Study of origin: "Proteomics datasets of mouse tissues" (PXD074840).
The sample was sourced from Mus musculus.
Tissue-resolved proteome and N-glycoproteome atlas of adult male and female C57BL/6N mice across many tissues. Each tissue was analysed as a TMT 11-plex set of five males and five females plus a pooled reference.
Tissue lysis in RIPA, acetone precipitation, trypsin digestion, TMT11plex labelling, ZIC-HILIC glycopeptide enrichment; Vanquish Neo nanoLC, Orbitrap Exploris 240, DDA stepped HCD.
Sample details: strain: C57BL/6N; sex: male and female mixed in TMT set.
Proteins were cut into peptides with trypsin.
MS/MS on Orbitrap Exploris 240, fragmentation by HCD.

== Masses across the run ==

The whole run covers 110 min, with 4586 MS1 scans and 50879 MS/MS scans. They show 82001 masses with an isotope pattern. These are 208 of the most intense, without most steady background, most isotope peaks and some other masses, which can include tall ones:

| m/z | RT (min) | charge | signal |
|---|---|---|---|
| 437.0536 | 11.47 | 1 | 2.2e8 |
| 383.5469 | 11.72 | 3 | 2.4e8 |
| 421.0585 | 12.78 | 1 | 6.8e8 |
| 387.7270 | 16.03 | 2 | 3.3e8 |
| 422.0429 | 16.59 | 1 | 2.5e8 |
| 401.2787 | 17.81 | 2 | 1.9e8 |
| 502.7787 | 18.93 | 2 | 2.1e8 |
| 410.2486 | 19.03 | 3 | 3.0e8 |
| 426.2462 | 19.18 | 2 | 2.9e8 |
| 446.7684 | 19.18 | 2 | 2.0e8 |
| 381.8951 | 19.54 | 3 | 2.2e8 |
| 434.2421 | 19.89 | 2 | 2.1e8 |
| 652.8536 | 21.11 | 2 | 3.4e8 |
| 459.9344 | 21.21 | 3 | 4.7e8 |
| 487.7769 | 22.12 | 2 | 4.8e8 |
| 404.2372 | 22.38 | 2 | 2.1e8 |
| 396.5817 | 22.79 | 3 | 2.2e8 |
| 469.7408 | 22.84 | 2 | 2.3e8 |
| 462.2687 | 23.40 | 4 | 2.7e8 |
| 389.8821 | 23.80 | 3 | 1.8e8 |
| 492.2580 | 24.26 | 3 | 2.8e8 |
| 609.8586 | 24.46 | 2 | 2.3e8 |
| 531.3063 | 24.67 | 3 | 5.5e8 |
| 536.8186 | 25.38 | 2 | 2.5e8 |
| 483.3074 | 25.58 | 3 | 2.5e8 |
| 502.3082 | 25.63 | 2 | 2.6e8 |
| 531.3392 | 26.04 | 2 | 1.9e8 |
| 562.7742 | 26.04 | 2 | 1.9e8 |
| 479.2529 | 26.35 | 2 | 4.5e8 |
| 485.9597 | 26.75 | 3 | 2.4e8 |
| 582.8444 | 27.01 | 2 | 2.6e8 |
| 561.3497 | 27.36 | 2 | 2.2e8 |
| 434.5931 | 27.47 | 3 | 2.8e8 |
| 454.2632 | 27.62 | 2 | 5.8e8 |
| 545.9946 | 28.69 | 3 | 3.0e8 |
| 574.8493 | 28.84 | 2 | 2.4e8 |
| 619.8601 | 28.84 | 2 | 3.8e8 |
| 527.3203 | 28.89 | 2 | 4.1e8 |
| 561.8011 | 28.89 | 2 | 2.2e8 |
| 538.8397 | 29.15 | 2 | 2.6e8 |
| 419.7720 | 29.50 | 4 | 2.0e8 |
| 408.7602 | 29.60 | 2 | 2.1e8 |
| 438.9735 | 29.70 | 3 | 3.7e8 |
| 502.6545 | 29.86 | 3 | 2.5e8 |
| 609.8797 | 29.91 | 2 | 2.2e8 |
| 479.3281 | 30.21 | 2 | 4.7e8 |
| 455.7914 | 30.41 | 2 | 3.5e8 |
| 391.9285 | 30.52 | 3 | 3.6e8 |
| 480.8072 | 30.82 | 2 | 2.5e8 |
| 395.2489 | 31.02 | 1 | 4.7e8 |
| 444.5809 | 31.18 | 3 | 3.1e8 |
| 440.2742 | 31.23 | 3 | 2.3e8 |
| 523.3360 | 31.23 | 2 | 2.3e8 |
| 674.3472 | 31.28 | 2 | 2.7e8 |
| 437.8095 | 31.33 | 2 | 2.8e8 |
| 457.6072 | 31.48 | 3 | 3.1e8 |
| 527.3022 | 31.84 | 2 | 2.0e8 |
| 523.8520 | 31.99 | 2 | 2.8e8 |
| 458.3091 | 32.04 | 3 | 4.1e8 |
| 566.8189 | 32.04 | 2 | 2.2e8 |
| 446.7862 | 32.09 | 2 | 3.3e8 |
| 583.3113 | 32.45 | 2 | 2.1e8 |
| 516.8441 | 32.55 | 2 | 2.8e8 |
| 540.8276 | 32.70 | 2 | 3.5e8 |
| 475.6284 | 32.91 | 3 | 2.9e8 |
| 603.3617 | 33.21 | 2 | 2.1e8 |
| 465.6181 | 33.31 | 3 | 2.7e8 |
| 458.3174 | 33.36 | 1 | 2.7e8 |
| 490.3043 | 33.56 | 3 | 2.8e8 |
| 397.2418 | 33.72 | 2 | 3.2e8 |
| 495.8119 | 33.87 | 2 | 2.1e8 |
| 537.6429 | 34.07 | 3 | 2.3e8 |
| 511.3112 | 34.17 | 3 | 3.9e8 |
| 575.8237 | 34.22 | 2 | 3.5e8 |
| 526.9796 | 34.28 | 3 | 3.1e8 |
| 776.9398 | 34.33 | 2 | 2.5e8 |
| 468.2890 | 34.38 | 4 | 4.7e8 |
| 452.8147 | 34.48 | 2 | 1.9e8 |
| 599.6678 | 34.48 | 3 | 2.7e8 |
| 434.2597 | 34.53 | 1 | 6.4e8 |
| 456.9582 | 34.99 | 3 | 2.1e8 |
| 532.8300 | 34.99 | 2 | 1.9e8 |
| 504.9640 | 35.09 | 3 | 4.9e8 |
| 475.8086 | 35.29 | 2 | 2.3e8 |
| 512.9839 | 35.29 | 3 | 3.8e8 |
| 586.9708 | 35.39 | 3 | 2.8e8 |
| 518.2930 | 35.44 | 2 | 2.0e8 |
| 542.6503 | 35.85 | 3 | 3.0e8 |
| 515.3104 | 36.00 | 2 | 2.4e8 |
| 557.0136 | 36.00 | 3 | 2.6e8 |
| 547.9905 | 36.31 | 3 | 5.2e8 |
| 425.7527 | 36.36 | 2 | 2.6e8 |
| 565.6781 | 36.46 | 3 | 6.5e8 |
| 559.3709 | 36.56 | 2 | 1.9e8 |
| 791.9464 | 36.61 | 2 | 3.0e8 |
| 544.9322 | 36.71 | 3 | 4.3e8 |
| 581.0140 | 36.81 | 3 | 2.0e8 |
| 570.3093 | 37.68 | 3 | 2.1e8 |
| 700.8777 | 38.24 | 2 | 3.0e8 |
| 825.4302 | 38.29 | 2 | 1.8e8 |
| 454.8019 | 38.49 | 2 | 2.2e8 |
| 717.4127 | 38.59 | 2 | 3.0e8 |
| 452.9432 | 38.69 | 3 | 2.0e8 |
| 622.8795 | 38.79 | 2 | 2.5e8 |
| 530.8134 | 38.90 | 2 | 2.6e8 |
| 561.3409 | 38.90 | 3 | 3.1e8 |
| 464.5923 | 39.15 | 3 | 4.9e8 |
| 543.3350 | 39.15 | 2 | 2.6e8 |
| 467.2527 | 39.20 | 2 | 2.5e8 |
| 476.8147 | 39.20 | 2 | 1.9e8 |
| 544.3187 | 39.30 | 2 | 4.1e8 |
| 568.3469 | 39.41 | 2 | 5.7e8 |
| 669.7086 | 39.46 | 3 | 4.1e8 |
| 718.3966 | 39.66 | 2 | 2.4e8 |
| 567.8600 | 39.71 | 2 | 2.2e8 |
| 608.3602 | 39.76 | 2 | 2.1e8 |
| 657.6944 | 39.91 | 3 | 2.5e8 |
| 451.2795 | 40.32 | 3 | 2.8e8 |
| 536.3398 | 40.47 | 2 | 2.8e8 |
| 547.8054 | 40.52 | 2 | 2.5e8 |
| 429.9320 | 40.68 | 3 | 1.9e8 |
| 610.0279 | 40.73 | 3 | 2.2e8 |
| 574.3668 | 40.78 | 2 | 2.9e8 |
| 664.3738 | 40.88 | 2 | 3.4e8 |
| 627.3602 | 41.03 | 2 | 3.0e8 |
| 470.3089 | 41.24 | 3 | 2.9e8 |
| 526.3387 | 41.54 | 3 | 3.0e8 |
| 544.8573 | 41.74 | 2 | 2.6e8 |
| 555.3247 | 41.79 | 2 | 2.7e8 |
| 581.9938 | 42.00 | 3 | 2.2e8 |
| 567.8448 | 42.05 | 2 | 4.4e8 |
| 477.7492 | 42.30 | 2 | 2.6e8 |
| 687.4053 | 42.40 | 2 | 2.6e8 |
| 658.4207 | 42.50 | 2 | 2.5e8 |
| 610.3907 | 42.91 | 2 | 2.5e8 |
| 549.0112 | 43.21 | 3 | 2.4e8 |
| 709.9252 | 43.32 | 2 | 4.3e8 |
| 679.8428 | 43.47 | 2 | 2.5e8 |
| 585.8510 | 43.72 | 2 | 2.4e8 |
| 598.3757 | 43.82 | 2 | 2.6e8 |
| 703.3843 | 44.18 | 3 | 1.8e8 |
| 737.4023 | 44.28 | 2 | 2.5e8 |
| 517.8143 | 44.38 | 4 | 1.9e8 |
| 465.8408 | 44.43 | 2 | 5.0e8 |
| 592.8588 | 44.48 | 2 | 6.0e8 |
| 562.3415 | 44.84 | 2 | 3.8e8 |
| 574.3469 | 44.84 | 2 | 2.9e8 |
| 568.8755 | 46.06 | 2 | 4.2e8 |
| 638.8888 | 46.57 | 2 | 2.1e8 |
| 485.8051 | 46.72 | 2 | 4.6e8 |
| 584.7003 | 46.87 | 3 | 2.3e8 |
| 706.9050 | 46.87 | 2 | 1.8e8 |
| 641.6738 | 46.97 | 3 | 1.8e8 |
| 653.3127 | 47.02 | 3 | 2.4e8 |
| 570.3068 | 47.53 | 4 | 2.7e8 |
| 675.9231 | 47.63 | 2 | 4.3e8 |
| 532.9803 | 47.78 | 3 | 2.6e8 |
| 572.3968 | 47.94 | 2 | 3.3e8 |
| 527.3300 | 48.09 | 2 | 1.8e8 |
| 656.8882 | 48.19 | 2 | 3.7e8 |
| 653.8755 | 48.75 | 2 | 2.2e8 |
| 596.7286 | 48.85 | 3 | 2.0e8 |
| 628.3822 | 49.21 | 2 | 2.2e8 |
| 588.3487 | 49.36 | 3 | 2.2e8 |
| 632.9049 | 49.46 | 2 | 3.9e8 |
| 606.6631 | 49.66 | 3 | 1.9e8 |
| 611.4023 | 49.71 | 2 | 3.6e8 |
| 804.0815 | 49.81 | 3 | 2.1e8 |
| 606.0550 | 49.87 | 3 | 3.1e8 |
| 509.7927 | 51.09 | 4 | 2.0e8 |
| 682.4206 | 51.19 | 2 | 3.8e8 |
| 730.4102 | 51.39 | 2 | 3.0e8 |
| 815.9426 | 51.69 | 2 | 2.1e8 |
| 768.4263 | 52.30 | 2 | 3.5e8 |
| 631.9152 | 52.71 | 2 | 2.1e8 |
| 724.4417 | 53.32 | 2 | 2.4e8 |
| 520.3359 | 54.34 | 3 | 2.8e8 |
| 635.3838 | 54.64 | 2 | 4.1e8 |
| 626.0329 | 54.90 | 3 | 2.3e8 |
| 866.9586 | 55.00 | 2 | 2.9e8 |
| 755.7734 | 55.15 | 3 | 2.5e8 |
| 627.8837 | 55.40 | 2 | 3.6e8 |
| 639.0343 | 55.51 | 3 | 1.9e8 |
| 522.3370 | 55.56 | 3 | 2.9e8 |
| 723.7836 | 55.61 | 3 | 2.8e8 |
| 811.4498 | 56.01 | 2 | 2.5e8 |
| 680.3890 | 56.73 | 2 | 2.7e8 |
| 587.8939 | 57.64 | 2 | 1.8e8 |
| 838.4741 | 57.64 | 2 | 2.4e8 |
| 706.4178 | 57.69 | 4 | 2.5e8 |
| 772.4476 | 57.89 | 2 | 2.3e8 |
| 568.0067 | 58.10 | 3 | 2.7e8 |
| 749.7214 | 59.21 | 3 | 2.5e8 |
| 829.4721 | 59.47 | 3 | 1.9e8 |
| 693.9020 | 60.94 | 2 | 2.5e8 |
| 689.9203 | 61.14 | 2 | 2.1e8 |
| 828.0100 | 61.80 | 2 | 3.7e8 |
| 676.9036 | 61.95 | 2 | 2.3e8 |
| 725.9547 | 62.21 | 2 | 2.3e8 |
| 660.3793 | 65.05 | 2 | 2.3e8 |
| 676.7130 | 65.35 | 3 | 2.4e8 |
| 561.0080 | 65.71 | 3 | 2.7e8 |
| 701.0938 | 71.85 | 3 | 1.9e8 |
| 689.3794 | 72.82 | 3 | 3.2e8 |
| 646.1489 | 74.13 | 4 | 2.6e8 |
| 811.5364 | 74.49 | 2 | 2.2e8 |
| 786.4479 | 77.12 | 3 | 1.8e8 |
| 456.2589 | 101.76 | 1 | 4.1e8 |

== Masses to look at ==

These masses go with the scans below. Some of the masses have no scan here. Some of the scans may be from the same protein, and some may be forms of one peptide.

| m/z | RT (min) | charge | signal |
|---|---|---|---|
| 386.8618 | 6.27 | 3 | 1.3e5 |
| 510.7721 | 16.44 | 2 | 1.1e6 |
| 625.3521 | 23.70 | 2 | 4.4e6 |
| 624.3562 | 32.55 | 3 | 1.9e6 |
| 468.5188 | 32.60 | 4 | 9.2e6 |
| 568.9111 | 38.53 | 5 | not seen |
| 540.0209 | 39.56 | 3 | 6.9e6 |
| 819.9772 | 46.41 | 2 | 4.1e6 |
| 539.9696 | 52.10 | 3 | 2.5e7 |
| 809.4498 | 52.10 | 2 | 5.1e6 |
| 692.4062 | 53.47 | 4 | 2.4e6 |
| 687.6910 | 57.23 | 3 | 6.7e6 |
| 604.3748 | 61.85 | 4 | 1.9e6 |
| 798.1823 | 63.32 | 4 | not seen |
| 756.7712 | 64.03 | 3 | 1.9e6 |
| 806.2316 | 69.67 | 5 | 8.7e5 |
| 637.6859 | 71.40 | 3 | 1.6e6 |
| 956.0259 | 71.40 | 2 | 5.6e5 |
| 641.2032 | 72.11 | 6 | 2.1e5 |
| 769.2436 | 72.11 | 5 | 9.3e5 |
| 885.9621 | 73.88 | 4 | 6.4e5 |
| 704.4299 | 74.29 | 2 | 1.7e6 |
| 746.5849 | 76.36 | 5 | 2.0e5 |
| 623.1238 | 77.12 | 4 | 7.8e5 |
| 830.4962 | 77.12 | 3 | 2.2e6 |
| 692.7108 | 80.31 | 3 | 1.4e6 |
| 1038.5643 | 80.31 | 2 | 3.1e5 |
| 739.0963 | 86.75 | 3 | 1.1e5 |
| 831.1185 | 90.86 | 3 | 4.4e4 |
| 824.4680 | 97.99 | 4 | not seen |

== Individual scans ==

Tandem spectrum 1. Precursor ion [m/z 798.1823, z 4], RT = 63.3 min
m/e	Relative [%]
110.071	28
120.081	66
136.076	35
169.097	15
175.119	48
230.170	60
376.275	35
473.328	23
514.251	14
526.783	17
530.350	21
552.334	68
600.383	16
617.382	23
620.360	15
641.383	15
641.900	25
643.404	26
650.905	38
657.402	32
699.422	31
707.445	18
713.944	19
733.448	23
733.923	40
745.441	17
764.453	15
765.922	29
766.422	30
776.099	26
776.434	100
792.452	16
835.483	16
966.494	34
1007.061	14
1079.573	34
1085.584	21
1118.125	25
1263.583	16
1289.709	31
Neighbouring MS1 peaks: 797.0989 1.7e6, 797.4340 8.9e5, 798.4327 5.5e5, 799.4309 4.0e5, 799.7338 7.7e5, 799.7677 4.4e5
Assigned peaks: 136.08 -> imm Y | 175.12 -> y1 | 230.17 -> intact tag | 600.38 -> b7 2+ | 641.90 -> b8-H2O 2+ | 650.91 -> b8 2+ | 707.45 -> b9 2+ | 1263.58 -> y11
Leading candidate: [TMT6plex]-YK[TMT6plex]PAPLATLPSTLDPAEYDVSPETR
ID confidence: 60%
From: NADH dehydrogenase [ubiquinone] 1 beta subcomplex subunit 4 (Ndufb4, Q9CQC7), if the peptide is right

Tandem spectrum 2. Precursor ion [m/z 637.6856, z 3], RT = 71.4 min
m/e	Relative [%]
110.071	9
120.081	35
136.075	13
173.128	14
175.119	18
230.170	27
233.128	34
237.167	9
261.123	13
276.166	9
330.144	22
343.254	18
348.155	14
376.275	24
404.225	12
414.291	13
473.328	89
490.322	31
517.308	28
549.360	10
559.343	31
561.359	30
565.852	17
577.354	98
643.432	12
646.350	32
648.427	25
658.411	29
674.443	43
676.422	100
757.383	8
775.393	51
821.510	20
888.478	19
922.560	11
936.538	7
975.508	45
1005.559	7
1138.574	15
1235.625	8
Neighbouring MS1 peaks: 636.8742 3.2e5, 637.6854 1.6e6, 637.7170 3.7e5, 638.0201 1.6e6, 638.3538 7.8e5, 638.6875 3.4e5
Assigned peaks: 120.08 -> imm F | 136.08 -> imm Y | 175.12 -> y1 | 230.17 -> intact tag | 233.13 -> internal-PY-CO | 261.12 -> internal-PY | 276.17 -> y2 | 330.14 -> internal-PYS-H2O | 343.25 -> b1 | 348.16 -> internal-PYS | 404.23 -> y3 | 490.32 -> b2 | 517.31 -> y4 | 549.36 -> a3 | 559.34 -> b3-H2O | 577.35 -> b3 | 646.35 -> y5 | 648.43 -> a4 | 658.41 -> b4-H2O | 676.42 -> b4 | 757.38 -> y6-H2O | 775.39 -> y6 | 888.48 -> y7 | 936.54 -> b6 | 975.51 -> y8 | 1005.56 -> b7-H2O | 1138.57 -> y9 | 1235.63 -> y10
Leading candidate: [TMT6plex]-IFSVPYSLEELQTR
ID confidence: 99%
From: UDP-glucuronosyltransferase (Ugt1a6b, K9J7B2)

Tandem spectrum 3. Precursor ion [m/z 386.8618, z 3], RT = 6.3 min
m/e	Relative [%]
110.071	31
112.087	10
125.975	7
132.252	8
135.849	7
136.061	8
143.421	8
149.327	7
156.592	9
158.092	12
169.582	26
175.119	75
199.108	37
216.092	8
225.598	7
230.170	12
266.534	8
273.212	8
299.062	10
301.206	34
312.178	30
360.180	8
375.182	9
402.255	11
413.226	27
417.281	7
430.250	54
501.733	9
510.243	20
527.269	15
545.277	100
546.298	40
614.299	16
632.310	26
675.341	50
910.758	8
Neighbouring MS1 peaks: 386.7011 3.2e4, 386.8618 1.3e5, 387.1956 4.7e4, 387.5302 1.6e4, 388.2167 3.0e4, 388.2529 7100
Assigned peaks: 110.07 -> imm H | 112.09 -> imm R-NH3 | 156.59 -> y2 2+ | 158.09 -> y1-NH3 | 175.12 -> y1 | 230.17 -> intact tag | 273.21 -> a1 | 301.21 -> b1 | 312.18 -> y2 | 402.26 -> a2 | 413.23 -> y3 | 430.25 -> b2 | 510.24 -> y4-NH3 | 527.27 -> y4 | 545.28 -> b3 | 614.30 -> y5 | 632.31 -> b4
Leading candidate: [TMT6plex]-AEDSNTHR
ID confidence: 99%
From: Aspartate--tRNA ligase, cytoplasmic (Dars1, Q922B2)

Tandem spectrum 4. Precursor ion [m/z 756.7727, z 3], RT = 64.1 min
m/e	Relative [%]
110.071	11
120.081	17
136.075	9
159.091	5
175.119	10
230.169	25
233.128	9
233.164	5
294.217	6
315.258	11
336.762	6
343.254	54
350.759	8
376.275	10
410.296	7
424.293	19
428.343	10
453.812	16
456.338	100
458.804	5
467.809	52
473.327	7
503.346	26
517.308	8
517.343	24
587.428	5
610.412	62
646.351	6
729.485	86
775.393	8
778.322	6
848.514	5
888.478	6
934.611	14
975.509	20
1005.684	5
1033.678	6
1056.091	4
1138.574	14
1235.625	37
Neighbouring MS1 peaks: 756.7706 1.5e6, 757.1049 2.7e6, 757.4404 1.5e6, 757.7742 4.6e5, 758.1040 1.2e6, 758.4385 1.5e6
Relative to scan 2, the neutral mass is about 357.26 Da heavier. The peaks in common include scan 2's y1, y4, y5, y6, y7, y8, y9 and y10. Moved by the same mass: that scan's b3 to 934.61 (b4 here), b4 to 1033.68 (b5 here).
Assigned peaks: 120.08 -> imm F | 136.08 -> imm Y | 175.12 -> y1 | 230.17 -> intact tag | 294.22 -> b1 2+ | 350.76 -> b2 2+ | 424.29 -> b3 2+ | 458.80 -> b4-H2O 2+ | 467.81 -> b4 2+ | 517.31 -> y4 | 517.34 -> b5 2+ | 587.43 -> b1 | 646.35 -> y5 | 775.39 -> y6 | 888.48 -> y7 | 934.61 -> b4 | 975.51 -> y8 | 1005.68 -> a5 | 1033.68 -> b5 | 1138.57 -> y9 | 1235.63 -> y10
Leading candidate: [TMT6plex]-K[TMT6plex]IFSVPYSLEELQTR
ID confidence: 99%
From: UDP-glucuronosyltransferase (Ugt1a6b, K9J7B2)

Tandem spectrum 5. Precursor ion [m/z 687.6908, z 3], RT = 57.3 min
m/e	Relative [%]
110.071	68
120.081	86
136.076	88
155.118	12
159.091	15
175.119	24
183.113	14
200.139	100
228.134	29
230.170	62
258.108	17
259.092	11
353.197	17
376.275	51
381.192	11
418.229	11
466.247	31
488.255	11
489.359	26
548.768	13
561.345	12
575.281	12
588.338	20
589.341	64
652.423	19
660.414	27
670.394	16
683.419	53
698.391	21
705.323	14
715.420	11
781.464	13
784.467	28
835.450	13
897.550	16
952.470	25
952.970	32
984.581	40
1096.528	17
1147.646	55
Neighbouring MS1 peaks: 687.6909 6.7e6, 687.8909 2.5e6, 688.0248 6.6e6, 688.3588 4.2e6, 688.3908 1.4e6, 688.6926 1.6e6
Assigned peaks: 136.08 -> imm Y | 230.17 -> intact tag | 376.28 -> y1 | 418.23 -> b2 | 466.25 -> b6 2+ | 489.36 -> y2 | 575.28 -> b8 2+ | 652.42 -> y3 | 670.39 -> b4-NH3 | 705.32 -> b10 2+ | 781.46 -> y4
Leading candidate: [TMT6plex]-GMLREDSMMEYLK[TMT6plex]
ID confidence: 99%
From: Radixin (Rdx, P26043)

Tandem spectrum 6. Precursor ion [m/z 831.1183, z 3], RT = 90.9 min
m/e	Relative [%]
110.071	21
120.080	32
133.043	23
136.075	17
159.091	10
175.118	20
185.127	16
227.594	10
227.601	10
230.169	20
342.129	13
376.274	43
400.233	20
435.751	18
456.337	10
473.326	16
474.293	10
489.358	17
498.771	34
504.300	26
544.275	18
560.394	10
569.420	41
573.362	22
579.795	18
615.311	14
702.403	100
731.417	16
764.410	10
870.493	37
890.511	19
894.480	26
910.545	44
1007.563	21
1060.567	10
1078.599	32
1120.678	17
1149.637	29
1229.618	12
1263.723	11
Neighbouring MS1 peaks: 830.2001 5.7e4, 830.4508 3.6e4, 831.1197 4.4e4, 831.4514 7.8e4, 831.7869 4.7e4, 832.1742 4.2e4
Assigned peaks: 133.04 -> imm C(cam) | 136.08 -> imm Y | 159.09 -> imm W | 175.12 -> y1 | 230.17 -> intact tag | 474.29 -> b2 | 573.36 -> b3 | 702.40 -> b4 | 731.42 -> y6 | 870.49 -> b6 | 894.48 -> y7 | 1007.56 -> y8 | 1078.60 -> y9 | 1149.64 -> y10 | 1229.62 -> b10
Leading candidate: [TMT6plex]-MLVEPAC[Carbamidomethyl]GAALAAIYSGILWR
ID confidence: 99%
From: Serine dehydratase-like (Sdsl, Q8R238)

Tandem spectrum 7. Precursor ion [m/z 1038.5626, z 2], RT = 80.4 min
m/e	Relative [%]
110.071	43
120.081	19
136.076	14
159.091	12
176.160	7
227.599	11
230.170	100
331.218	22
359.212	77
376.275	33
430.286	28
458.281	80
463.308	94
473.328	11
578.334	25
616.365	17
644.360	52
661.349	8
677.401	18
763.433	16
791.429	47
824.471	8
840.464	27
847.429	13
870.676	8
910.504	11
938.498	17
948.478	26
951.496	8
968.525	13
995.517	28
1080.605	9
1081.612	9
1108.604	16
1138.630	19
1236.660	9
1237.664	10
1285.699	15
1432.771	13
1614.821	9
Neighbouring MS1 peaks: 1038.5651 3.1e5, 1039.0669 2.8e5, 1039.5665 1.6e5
Assigned peaks: 120.08 -> imm F | 136.08 -> imm Y | 159.09 -> imm W | 230.17 -> intact tag | 331.22 -> a1 | 359.21 -> b1 | 376.28 -> y1 | 430.29 -> a2 | 458.28 -> b2 | 463.31 -> y2 | 578.33 -> y3 | 616.37 -> a3 | 644.36 -> b3 | 677.40 -> y4 | 763.43 -> a4 | 791.43 -> b4 | 840.46 -> y5 | 910.50 -> a5 | 938.50 -> b5 | 951.50 -> y6-NH3 | 968.53 -> y6 | 995.52 -> b6 | 1080.61 -> a7 | 1081.61 -> y7 | 1108.60 -> b7 | 1138.63 -> y8 | 1236.66 -> b8 | 1237.66 -> b8 iso1 | 1285.70 -> y9 | 1432.77 -> y10
Leading candidate: [TMT6plex]-EVWFFGLQYVDSK[TMT6plex]
ID confidence: 99%
From: Radixin (Rdx, P26043)

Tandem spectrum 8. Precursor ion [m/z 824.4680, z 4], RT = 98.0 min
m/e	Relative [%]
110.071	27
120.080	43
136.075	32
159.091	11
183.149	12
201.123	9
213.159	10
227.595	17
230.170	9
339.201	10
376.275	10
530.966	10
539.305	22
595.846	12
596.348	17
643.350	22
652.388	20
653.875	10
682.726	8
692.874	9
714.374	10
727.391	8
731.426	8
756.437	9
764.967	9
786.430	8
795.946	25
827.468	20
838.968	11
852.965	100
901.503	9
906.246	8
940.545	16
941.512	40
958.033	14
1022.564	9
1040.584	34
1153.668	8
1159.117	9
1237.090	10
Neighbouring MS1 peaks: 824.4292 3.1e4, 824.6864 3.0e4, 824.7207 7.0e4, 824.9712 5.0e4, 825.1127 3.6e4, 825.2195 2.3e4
Assigned peaks: 110.07 -> imm H | 120.08 -> imm F | 213.16 -> internal-VL | 230.17 -> intact tag | 339.20 -> internal-PLQ | 530.97 -> b12 3+ | 539.31 -> b7 2+ | 595.85 -> b8 2+ | 596.35 -> b8 2+ iso1 | 643.35 -> y6 | 652.39 -> b9 2+ | 714.37 -> b4 | 731.43 -> b11 2+ | 756.44 -> y7 | 795.95 -> b12 2+ | 827.47 -> b5 | 852.97 -> b13 2+ | 940.55 -> b6 | 941.51 -> y9 | 958.03 -> b15 2+ | 1022.56 -> y10-H2O | 1040.58 -> y10 | 1153.67 -> y11
Leading candidate: [TMT6plex]-HAFEIIHLLTGENPLQVLVNAIINSGPR
ID confidence: 99%
From: Small ribosomal subunit protein uS7 (Rps5, P97461)

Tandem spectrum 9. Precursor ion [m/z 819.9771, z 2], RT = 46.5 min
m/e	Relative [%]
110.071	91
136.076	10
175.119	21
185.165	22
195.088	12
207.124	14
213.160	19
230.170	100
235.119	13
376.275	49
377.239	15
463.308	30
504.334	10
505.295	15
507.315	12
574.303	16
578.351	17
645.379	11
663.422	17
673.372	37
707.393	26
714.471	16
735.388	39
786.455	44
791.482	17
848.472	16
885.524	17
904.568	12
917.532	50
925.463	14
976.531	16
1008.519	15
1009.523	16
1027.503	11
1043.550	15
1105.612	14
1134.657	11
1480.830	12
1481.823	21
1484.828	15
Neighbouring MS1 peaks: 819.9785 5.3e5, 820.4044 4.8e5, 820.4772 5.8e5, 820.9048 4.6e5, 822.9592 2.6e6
Assigned peaks: 230.17 -> intact tag | 376.28 -> y1 | 377.24 -> b1 | 463.31 -> y2 | 505.30 -> b2 | 578.35 -> a3 | 663.42 -> y4 | 707.39 -> a4 | 735.39 -> b4 | 791.48 -> y5 | 848.47 -> b5 | 904.57 -> y6 | 976.53 -> b6 | 1134.66 -> y8
Leading candidate: [TMT6plex]-FQTEIQTVSK[TMT6plex]
ID confidence: 99%
From: Aspartate--tRNA ligase, cytoplasmic (Dars1, Q922B2)

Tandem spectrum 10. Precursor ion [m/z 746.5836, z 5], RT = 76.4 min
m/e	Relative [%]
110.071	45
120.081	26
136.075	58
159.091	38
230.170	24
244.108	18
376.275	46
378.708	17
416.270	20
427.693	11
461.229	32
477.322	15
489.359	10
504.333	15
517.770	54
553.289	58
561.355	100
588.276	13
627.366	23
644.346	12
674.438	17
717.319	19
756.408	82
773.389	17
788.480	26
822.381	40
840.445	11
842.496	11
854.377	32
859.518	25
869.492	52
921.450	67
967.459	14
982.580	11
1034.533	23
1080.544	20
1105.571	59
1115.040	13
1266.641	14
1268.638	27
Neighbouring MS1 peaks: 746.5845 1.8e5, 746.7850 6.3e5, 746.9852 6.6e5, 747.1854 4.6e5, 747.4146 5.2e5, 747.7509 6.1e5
Assigned peaks: 110.07 -> imm H | 136.08 -> imm Y | 159.09 -> imm W | 230.17 -> intact tag | 416.27 -> b2 | 427.69 -> y6 2+ | 588.28 -> y4 | 627.37 -> b4 | 717.32 -> y5 | 756.41 -> b5 | 854.38 -> y6 | 869.49 -> b6 | 967.46 -> y7 | 982.58 -> b7 | 1080.54 -> y8 | 1266.64 -> y10
Leading candidate: [TMT6plex]-VSPNELILGWYATGHDITEHSVLIHEYYSR
ID confidence: 90%
From: Eukaryotic translation initiation factor 3 subunit F (Eif3f, Q9DCH4)
Likely co-fragmented peptide: [TMT6plex]-EQGYDVIAYLANIGQK[TMT6plex] (3+, m/z 747.42): 376.28 -> y1 | 504.33 -> y2 | 561.36 -> y3 | 674.44 -> y4 | 788.48 -> y5 | 822.38 -> b5 | 859.52 -> y6 | 921.45 -> b6 | 1034.53 -> b7 | 1105.57 -> b8 | 1268.64 -> b9

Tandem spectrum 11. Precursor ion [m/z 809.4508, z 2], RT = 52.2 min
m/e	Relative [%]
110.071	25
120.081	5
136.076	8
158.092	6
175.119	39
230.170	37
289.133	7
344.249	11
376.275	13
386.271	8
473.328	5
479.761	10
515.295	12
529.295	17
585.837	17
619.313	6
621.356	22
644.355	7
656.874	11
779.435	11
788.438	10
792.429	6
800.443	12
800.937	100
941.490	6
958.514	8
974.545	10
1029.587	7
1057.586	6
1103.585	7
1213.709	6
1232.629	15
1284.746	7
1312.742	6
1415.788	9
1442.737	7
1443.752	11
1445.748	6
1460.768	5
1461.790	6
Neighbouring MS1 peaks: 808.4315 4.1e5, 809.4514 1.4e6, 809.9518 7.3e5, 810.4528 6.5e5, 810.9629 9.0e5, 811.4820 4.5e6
Assigned peaks: 158.09 -> y1-NH3 | 175.12 -> y1 | 230.17 -> intact tag | 289.13 -> y2-NH3 | 386.27 -> b1 | 479.76 -> b6 2+ | 529.30 -> b7 2+ | 585.84 -> b8 2+ | 621.36 -> b9 2+ | 644.36 -> b3 | 656.87 -> b10 2+ | 800.44 -> precursor-H2O 2+ | 800.94 -> precursor-NH3 2+ | 941.49 -> b6-NH3 | 958.51 -> b6 | 974.55 -> y9 | 1029.59 -> a7 | 1057.59 -> b7 | 1103.59 -> y10 | 1232.63 -> y11 | 1284.75 -> a10 | 1312.74 -> b10
Leading candidate: [TMT6plex]-REELSNVLAAMR
ID confidence: 99%
From: Large ribosomal subunit protein eL36 (Rpl36, P47964)

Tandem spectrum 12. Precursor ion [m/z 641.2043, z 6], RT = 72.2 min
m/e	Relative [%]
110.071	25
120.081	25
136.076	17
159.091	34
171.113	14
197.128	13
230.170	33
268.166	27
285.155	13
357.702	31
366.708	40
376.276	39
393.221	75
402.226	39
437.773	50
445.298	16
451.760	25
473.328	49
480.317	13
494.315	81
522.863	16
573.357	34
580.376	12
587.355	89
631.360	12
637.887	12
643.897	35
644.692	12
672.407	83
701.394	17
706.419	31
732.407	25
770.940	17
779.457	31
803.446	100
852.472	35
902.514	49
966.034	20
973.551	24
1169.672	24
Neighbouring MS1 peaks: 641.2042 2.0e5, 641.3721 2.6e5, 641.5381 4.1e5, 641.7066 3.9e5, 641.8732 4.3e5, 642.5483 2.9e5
Assigned peaks: 110.07 -> imm H | 136.08 -> imm Y | 159.09 -> imm W | 171.11 -> internal-LG | 230.17 -> intact tag | 285.16 -> internal-GLN | 376.28 -> y1 | 437.77 -> b4 2+ | 473.33 -> y2 | 494.32 -> b5 2+ | 522.86 -> y5 2+ | 580.38 -> y6 2+ | 587.36 -> b6 2+ | 637.89 -> y7 2+ | 643.90 -> b7 2+ | 672.41 -> b8 2+ | 706.42 -> y8 2+ | 770.94 -> y9 2+ | 779.46 -> b10 2+ | 852.47 -> y10 2+ | 966.03 -> y12 2+
Leading candidate: [TMT6plex]-K[TMT6plex]GTELWLGVDALGLNIYEHDDK[TMT6plex]LTPK[TMT6plex]
ID confidence: 99%
From: Radixin (Rdx, P26043)

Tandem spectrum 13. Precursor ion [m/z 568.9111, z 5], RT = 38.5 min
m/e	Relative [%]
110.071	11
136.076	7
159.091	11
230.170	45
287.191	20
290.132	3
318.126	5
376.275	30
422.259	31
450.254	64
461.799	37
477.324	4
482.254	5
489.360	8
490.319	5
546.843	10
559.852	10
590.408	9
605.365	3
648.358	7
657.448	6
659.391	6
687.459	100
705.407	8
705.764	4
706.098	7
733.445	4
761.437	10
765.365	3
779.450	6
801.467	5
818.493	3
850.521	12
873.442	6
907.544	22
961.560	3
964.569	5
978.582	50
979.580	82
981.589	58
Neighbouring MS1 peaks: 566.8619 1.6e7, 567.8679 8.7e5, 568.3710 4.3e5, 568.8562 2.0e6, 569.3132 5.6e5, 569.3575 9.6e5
Assigned peaks: 110.07 -> imm H | 136.08 -> imm Y | 230.17 -> intact tag | 422.26 -> a2 | 450.25 -> b2
Leading candidate: [TMT6plex]-YGDYNK[TMT6plex]EIHK[TMT6plex]PGYLANDR
ID confidence: 50%
From: Radixin (Rdx, P26043), if the peptide is right

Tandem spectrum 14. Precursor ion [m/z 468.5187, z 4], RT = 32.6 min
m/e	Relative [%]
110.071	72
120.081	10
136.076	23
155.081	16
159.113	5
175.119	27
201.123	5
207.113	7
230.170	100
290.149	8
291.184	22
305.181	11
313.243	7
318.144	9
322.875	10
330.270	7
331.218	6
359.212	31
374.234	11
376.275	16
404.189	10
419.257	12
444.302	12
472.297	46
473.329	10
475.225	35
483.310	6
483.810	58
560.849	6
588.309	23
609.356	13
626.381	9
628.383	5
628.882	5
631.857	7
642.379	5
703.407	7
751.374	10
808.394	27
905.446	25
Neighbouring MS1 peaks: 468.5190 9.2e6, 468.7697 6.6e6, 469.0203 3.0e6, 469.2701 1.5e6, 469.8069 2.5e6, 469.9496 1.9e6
Assigned peaks: 110.07 -> imm H | 136.08 -> imm Y | 155.08 -> internal-PG | 175.12 -> y1 | 230.17 -> intact tag | 290.15 -> y2 | 305.18 -> b3 2+ | 318.14 -> internal-PGY | 322.88 -> b4 3+ | 331.22 -> a1 | 359.21 -> b1 | 374.23 -> b6 3+ | 404.19 -> y3 | 444.30 -> a2 | 472.30 -> b2 | 475.23 -> y4 | 483.81 -> b4 2+ | 560.85 -> b6 2+ | 588.31 -> y5 | 609.36 -> b3 | 631.86 -> y9 2+ | 642.38 -> b7 2+ | 751.37 -> y6 | 808.39 -> y7 | 905.45 -> y8
Leading candidate: [TMT6plex]-EIHK[TMT6plex]PGYLANDR
ID confidence: 99%
From: Radixin (Rdx, P26043)

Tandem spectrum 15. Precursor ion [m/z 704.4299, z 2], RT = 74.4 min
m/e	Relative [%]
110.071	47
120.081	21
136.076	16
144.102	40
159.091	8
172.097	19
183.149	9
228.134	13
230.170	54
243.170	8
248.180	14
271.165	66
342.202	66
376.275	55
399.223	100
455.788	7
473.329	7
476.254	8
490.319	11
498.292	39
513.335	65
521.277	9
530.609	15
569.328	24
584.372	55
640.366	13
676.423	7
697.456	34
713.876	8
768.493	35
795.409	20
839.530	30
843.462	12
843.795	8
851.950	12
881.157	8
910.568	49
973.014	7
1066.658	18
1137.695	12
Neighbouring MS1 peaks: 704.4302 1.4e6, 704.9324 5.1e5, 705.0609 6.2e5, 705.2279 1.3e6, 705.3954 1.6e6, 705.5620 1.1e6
Assigned peaks: no assignments
Leading candidate: unassigned

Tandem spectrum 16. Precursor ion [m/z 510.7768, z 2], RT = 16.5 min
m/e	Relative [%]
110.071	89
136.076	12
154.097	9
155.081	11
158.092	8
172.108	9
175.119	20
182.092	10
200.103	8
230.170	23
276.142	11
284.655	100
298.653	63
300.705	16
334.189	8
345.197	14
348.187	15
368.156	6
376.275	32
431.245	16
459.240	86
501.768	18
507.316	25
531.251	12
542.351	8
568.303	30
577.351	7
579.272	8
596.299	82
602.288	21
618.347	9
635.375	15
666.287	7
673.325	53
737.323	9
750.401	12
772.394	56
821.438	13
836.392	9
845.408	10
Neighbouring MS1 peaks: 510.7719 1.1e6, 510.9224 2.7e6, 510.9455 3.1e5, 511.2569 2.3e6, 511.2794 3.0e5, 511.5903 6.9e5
Assigned peaks: 172.11 -> a2 | 182.09 -> b2-H2O | 200.10 -> b2 | 230.17 -> intact tag | 368.16 -> b4-H2O | 376.28 -> y1 | 501.77 -> precursor-H2O 2+ | 507.32 -> y2 | 618.35 -> y3-NH3 | 635.38 -> y3 | 750.40 -> y4 | 821.44 -> y5
Leading candidate: QAADQMK[TMT6plex]
ID confidence: 90%
From: Radixin (Rdx, P26043)

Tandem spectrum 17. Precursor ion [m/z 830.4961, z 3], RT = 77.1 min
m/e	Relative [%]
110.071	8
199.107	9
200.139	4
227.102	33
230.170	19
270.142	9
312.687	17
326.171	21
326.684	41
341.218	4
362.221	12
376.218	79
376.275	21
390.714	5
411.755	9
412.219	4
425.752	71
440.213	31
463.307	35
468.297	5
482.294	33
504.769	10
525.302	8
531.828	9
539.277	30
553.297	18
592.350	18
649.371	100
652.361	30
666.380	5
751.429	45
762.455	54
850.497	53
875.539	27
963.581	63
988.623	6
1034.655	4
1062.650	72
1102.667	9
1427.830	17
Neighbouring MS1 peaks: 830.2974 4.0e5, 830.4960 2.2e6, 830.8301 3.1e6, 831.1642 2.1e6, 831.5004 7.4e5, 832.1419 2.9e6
Assigned peaks: 110.07 -> imm H | 199.11 -> internal-PE-CO | 227.10 -> internal-PE | 230.17 -> intact tag | 270.14 -> b3 2+ | 326.17 -> internal-VPE | 326.68 -> b4 2+ | 341.22 -> internal-NLL | 376.22 -> b5 2+ | 376.28 -> y1 | 425.75 -> b6 2+ | 440.21 -> internal-PEVN | 463.31 -> y2 | 482.29 -> b7 2+ | 531.83 -> b8 2+ | 539.28 -> b3 | 553.30 -> internal-PEVNL | 592.35 -> y3 | 649.37 -> y4 | 652.36 -> b4 | 666.38 -> internal-PEVNLL | 751.43 -> b5 | 762.46 -> y5 | 850.50 -> b6 | 875.54 -> y6 | 963.58 -> b7 | 988.62 -> y7 | 1034.66 -> a8 | 1062.65 -> b8 | 1102.67 -> y8 | 1427.83 -> y11
Leading candidate: [TMT6plex]-GHDIVVLVPEVNLLLGESK[TMT6plex]
ID confidence: 99%
From: UDP-glucuronosyltransferase (Ugt1a6b, K9J7B2)

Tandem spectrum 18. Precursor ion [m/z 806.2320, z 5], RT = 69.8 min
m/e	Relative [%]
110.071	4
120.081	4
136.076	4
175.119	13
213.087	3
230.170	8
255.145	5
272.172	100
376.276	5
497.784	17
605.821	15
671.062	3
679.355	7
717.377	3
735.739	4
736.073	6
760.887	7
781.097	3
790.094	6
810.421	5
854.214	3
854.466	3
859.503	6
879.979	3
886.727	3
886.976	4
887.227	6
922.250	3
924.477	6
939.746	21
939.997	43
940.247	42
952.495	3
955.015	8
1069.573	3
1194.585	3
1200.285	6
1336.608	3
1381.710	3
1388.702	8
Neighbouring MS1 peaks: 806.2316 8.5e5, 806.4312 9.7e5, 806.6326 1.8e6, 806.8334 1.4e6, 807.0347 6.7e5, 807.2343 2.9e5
Assigned peaks: 120.08 -> imm F | 136.08 -> imm Y | 175.12 -> y1 | 213.09 -> internal-PD | 230.17 -> intact tag | 255.15 -> y2-NH3 | 272.17 -> y2 | 497.78 -> b4 2+ | 605.82 -> b6 2+ | 679.36 -> b7 2+ | 735.74 -> b12 3+ | 736.07 -> b12 3+ iso1 | 760.89 -> b8 2+ | 790.09 -> b13 3+ | 810.42 -> b9 2+ | 924.48 -> b11 2+
Leading candidate: [TMT6plex]-EK[TMT6plex]YDTDFYVLDK[TMT6plex]YPLAVRPFYTMPDPR
ID confidence: 90%
From: Aspartate--tRNA ligase, cytoplasmic (Dars1, Q922B2)

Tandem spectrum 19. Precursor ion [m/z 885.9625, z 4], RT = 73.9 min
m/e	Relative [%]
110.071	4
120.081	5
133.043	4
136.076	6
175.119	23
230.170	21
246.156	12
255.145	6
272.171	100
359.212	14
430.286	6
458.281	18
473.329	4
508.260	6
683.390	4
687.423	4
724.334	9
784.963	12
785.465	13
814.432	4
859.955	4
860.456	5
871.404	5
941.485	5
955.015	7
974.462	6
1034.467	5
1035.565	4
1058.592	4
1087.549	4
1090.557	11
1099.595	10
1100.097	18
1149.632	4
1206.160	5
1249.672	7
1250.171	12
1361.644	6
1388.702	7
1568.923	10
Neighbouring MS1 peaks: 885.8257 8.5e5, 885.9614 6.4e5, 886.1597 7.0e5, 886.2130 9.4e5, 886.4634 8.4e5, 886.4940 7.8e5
Assigned peaks: 120.08 -> imm F | 136.08 -> imm Y | 175.12 -> y1 | 230.17 -> intact tag | 255.15 -> y2-NH3 | 272.17 -> y2 | 508.26 -> b2 | 724.33 -> b4 | 859.96 -> b10 2+ | 860.46 -> b10 2+ iso1 | 871.40 -> b5 | 941.49 -> b11 2+ | 1034.47 -> b6 | 1090.56 -> b23 3+ | 1249.67 -> b17-NH3 2+ | 1250.17 -> b17-NH3 2+ iso1 | 1361.64 -> b9
Leading candidate: [TMT6plex]-YDTDFYVLDK[TMT6plex]YPLAVRPFYTMPDPR
ID confidence: 90%
From: Aspartate--tRNA ligase, cytoplasmic (Dars1, Q922B2)
Likely co-fragmented peptide: [TMT6plex]-EVPQMC[Carbamidomethyl]IPGK[TMT6plex]IEEVVLEAR (3+, m/z 885.83): 246.16 -> y2 | 458.28 -> b2 | 683.39 -> b4 | 814.43 -> b5 | 974.46 -> b6 | 1087.55 -> b7 | 1568.92 -> y12

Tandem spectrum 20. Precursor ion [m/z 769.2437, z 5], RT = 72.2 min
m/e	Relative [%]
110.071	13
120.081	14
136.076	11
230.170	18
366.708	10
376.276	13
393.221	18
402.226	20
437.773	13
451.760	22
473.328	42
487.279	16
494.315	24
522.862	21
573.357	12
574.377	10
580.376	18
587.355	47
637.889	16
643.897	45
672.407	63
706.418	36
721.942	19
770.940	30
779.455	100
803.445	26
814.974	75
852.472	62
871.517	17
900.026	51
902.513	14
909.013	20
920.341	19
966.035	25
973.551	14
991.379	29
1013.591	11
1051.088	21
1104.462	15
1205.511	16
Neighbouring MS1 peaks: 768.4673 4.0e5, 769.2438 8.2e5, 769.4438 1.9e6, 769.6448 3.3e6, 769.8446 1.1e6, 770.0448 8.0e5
Same neutral mass as scan 12, at another charge and at about the same time. Recurring here: that scan's y2, y5 2+, y6 2+, y7 2+, y8 2+, y9 2+, y10 2+ and y12 2+.
Assigned peaks: 110.07 -> imm H | 136.08 -> imm Y | 230.17 -> intact tag | 376.28 -> y1 | 437.77 -> b4 2+ | 473.33 -> y2 | 494.32 -> b5 2+ | 522.86 -> y5 2+ | 574.38 -> y3 | 580.38 -> y6 2+ | 587.36 -> b6 2+ | 637.89 -> y7 2+ | 643.90 -> b7 2+ | 672.41 -> b8 2+ | 706.42 -> y8 2+ | 721.94 -> b9 2+ | 770.94 -> y9 2+ | 779.46 -> b10 2+ | 814.97 -> b11 2+ | 852.47 -> y10 2+ | 871.52 -> b12 2+ | 900.03 -> b13 2+ | 909.01 -> y11 2+ | 966.04 -> y12 2+ | 1013.59 -> b15 2+ | 1051.09 -> y14 2+
Leading candidate: [TMT6plex]-K[TMT6plex]GTELWLGVDALGLNIYEHDDK[TMT6plex]LTPK[TMT6plex]
ID confidence: 98%
From: Radixin (Rdx, P26043)

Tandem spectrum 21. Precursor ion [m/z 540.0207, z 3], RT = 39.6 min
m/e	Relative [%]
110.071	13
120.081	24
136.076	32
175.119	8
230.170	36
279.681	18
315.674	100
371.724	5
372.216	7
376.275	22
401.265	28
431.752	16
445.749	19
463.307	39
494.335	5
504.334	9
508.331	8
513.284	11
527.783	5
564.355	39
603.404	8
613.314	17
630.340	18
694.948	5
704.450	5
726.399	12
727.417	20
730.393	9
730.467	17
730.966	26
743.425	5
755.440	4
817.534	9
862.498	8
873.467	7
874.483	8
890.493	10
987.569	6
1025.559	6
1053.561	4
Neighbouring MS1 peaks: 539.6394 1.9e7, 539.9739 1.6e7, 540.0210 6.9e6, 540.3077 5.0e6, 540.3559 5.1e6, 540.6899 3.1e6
Assigned peaks: 230.17 -> intact tag | 376.28 -> y1 | 401.27 -> b3 2+ | 504.33 -> y2 | 508.33 -> b5 2+ | 603.40 -> y3 | 704.45 -> y4 | 817.53 -> y5
Leading candidate: [TMT6plex]-VK[TMT6plex]DLTVQK[TMT6plex]
ID confidence: 90%
From: Aspartate--tRNA ligase, cytoplasmic (Dars1, Q922B2)
Likely co-fragmented peptide: [TMT6plex]-REDIFYTSK[TMT6plex] (3+, m/z 539.64): 463.31 -> y2 | 564.36 -> y3 | 630.34 -> b3 | 727.42 -> y4 | 743.43 -> b4 | 874.48 -> y5 | 890.49 -> b5 | 987.57 -> y6 | 1053.56 -> b6

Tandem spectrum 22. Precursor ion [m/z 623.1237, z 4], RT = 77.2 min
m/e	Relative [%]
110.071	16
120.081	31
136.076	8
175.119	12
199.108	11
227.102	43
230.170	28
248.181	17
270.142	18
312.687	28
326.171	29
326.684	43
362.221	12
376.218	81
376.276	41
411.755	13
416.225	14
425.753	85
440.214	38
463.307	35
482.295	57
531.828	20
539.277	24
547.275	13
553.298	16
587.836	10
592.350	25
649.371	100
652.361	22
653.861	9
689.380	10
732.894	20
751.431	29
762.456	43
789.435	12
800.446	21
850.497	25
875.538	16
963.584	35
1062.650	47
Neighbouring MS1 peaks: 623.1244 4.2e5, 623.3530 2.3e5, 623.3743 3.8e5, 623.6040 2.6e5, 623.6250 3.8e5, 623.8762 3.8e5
The same neutral mass as scan 17, in a different charge state and at about the same time. Shared peaks include scan 17's b8, b8 2+, y1, y2, y3, y4, y5 and y6.
Assigned peaks: 110.07 -> imm H | 199.11 -> internal-PE-CO | 227.10 -> internal-PE | 230.17 -> intact tag | 270.14 -> b3 2+ | 326.17 -> internal-VPE | 326.68 -> b4 2+ | 376.22 -> b5 2+ | 376.28 -> y1 | 425.75 -> b6 2+ | 440.21 -> internal-PEVN | 463.31 -> y2 | 482.30 -> b7 2+ | 531.83 -> b8 2+ | 539.28 -> b3 | 553.30 -> internal-PEVNL | 592.35 -> y3 | 649.37 -> y4 | 652.36 -> b4 | 751.43 -> b5 | 762.46 -> y5 | 850.50 -> b6 | 875.54 -> y6 | 963.58 -> b7 | 1062.65 -> b8
Leading candidate: [TMT6plex]-GHDIVVLVPEVNLLLGESK[TMT6plex]
ID confidence: 99%
From: UDP-glucuronosyltransferase (Ugt1a6b, K9J7B2)

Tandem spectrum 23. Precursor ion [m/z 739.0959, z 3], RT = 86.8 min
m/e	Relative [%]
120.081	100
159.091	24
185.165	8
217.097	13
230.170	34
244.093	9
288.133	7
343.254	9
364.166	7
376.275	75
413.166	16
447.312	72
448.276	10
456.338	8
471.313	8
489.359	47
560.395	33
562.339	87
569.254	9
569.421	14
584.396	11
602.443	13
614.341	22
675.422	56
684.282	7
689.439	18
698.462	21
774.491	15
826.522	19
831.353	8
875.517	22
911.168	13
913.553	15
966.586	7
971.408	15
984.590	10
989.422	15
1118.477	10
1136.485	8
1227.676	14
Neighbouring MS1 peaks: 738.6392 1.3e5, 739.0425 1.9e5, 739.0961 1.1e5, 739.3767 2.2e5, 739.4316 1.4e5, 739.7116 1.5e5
Assigned peaks: 159.09 -> imm W | 230.17 -> intact tag | 343.25 -> b1 | 376.28 -> y1 | 456.34 -> b2 | 489.36 -> y2 | 560.40 -> y3 | 569.42 -> b3 | 689.44 -> y4 | 698.46 -> b4 | 826.52 -> b5 | 875.52 -> y5 | 913.55 -> b6 | 966.59 -> b7-H2O | 984.59 -> b7 | 1227.68 -> b9
Leading candidate: [TMT6plex]-LLLEQSANEIWEAIK[TMT6plex]
ID confidence: 99%
From: Ubiquitin-like modifier-activating enzyme ATG7 (Atg7, Q9D906)

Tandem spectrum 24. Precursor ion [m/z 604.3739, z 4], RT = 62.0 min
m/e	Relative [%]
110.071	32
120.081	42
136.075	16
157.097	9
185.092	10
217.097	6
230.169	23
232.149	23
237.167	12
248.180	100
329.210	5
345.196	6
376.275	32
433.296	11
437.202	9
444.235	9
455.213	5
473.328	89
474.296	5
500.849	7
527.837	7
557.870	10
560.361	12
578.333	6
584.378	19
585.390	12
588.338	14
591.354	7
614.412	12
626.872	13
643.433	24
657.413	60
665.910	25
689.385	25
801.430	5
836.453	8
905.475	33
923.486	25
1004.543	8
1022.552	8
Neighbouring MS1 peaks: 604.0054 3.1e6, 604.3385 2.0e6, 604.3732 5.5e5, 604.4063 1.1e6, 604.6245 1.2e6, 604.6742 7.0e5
Assigned peaks: 110.07 -> imm H | 136.08 -> imm Y | 230.17 -> intact tag | 237.17 -> y2 2+ | 345.20 -> b1 | 376.28 -> y1 | 473.33 -> y2 | 527.84 -> b6 2+ | 584.38 -> b7 2+ | 665.91 -> b8 2+
Leading candidate: [TMT6plex]-DIK[TMT6plex]PAALYHYLVVPK[TMT6plex]
ID confidence: 90%
From: Adenosine 5'-monophosphoramidase HINT3 (Hint3, Q9CPS6)
Likely co-fragmented peptide: [TMT6plex]-IMNTFSVMPSPK[TMT6plex] (3+, m/z 604.01): 474.30 -> b2 | 560.36 -> y3 | 588.34 -> b3 | 657.41 -> y4 | 689.39 -> b4 | 836.45 -> b5 | 923.49 -> b6 | 1022.55 -> b7

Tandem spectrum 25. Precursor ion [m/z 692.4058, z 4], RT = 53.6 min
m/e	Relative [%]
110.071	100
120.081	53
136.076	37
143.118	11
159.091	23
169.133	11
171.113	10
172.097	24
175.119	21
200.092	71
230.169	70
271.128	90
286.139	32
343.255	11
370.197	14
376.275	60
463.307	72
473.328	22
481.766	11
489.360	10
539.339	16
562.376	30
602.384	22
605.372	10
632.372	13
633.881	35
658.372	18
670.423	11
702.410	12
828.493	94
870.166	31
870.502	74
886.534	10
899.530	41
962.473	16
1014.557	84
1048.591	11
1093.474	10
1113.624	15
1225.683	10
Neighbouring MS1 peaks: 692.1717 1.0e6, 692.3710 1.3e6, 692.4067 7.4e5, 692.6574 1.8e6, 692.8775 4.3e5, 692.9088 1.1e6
Assigned peaks: 120.08 -> imm F | 230.17 -> intact tag | 376.28 -> y1 | 489.36 -> y2 | 602.38 -> y9 3+ | 962.47 -> b7
Leading candidate: [TMT6plex]-AFAAQEDLEK[TMT6plex]TK[TMT6plex]EELK[TMT6plex]
ID confidence: 60%
From: Radixin (Rdx, P26043), if the peptide is right

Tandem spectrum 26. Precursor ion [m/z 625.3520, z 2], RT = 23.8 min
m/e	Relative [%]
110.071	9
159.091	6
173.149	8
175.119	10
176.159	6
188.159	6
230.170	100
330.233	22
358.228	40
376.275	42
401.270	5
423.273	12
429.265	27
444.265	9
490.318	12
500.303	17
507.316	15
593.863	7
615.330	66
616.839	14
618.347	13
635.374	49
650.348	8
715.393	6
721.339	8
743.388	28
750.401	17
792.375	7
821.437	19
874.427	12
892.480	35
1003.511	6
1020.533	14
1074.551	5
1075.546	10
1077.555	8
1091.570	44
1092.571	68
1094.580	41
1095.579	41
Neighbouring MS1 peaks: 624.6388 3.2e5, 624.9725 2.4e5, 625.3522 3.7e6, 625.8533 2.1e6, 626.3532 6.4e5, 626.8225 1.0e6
Against scan 16, the neutral mass is about 229.15 Da heavier. Shared peaks include scan 16's y1, y2, y3, y4 and y5.
Assigned peaks: 230.17 -> intact tag | 330.23 -> a1 | 358.23 -> b1 | 376.28 -> y1 | 401.27 -> a2 | 429.27 -> b2 | 500.30 -> b3 | 507.32 -> y2 | 615.33 -> b4 | 616.84 -> precursor-NH3 2+ | 618.35 -> y3-NH3 | 635.37 -> y3 | 715.39 -> a5 | 743.39 -> b5 | 750.40 -> y4 | 821.44 -> y5 | 874.43 -> b6 | 892.48 -> y6
Leading candidate: [TMT6plex]-QAADQMK[TMT6plex]
ID confidence: 99%
From: Radixin (Rdx, P26043)

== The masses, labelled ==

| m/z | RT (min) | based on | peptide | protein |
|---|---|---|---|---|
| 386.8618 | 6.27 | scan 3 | [TMT6plex]-AEDSNTHR | Dars1 |
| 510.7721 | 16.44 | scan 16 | QAADQMK[TMT6plex] | Rdx |
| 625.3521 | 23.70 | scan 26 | [TMT6plex]-QAADQMK[TMT6plex] | Rdx |
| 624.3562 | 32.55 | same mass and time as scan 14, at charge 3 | [TMT6plex]-EIHK[TMT6plex]PGYLANDR | Rdx |
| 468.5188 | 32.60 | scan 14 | [TMT6plex]-EIHK[TMT6plex]PGYLANDR | Rdx |
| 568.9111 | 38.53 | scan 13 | [TMT6plex]-YGDYNK[TMT6plex]EIHK[TMT6plex]PGYLANDR (only a guess) | Rdx, if the peptide is right |
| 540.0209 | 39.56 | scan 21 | [TMT6plex]-VK[TMT6plex]DLTVQK[TMT6plex] | Dars1 |
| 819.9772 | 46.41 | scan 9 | [TMT6plex]-FQTEIQTVSK[TMT6plex] | Dars1 |
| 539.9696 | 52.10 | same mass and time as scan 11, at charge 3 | [TMT6plex]-REELSNVLAAMR | Rpl36 |
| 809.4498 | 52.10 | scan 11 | [TMT6plex]-REELSNVLAAMR | Rpl36 |
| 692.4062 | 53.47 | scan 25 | [TMT6plex]-AFAAQEDLEK[TMT6plex]TK[TMT6plex]EELK[TMT6plex] (uncertain) | Rdx, if the peptide is right |
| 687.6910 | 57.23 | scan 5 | [TMT6plex]-GMLREDSMMEYLK[TMT6plex] | Rdx |
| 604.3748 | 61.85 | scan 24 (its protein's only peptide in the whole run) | [TMT6plex]-DIK[TMT6plex]PAALYHYLVVPK[TMT6plex] | Hint3 (rests on one peptide) |
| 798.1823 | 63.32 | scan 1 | [TMT6plex]-YK[TMT6plex]PAPLATLPSTLDPAEYDVSPETR (uncertain) | Ndufb4, if the peptide is right |
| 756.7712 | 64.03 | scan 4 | [TMT6plex]-K[TMT6plex]IFSVPYSLEELQTR | Ugt1a6b |
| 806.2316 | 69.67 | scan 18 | [TMT6plex]-EK[TMT6plex]YDTDFYVLDK[TMT6plex]YPLAVRPFYTMPDPR | Dars1 |
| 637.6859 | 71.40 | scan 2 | [TMT6plex]-IFSVPYSLEELQTR | Ugt1a6b |
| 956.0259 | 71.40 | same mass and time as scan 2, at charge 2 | [TMT6plex]-IFSVPYSLEELQTR | Ugt1a6b |
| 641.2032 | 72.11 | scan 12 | [TMT6plex]-K[TMT6plex]GTELWLGVDALGLNIYEHDDK[TMT6plex]LTPK[TMT6plex] | Rdx |
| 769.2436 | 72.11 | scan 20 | [TMT6plex]-K[TMT6plex]GTELWLGVDALGLNIYEHDDK[TMT6plex]LTPK[TMT6plex] | Rdx |
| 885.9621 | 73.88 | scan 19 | [TMT6plex]-YDTDFYVLDK[TMT6plex]YPLAVRPFYTMPDPR | Dars1 |
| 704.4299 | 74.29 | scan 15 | not assigned | - |
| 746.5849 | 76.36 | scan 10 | [TMT6plex]-VSPNELILGWYATGHDITEHSVLIHEYYSR | Eif3f |
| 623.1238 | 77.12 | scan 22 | [TMT6plex]-GHDIVVLVPEVNLLLGESK[TMT6plex] | Ugt1a6b |
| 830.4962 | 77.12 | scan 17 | [TMT6plex]-GHDIVVLVPEVNLLLGESK[TMT6plex] | Ugt1a6b |
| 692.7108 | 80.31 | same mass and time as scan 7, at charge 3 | [TMT6plex]-EVWFFGLQYVDSK[TMT6plex] | Rdx |
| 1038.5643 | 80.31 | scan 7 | [TMT6plex]-EVWFFGLQYVDSK[TMT6plex] | Rdx |
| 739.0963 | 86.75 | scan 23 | [TMT6plex]-LLLEQSANEIWEAIK[TMT6plex] | Atg7 |
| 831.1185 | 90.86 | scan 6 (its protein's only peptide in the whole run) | [TMT6plex]-MLVEPAC[Carbamidomethyl]GAALAAIYSGILWR | Sdsl (rests on one peptide) |
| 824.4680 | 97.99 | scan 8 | [TMT6plex]-HAFEIIHLLTGENPLQVLVNAIINSGPR | Rps5 |

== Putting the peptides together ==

- Scans 2, 4, 17 and 22: 3 peptides of UDP-glucuronosyltransferase (Ugt1a6b, K9J7B2). These scans cover residues 53-71 and 76-90 of its 531 residues.
- Scans 3, 9, 18, 19 and 21: 5 peptides of Aspartate--tRNA ligase, cytoplasmic (Dars1, Q922B2). These scans cover residues 48-55, 274-281, 321-330 and 382-408 of its 501 residues.
- Scans 5, 7, 12, 14, 16, 20 and 26: 5 peptides of Radixin (Rdx, P26043). These scans cover residues 41-53, 140-151, 181-193, 212-237 and 406-412 of its 583 residues. Scans 13 and 25 may belong here too.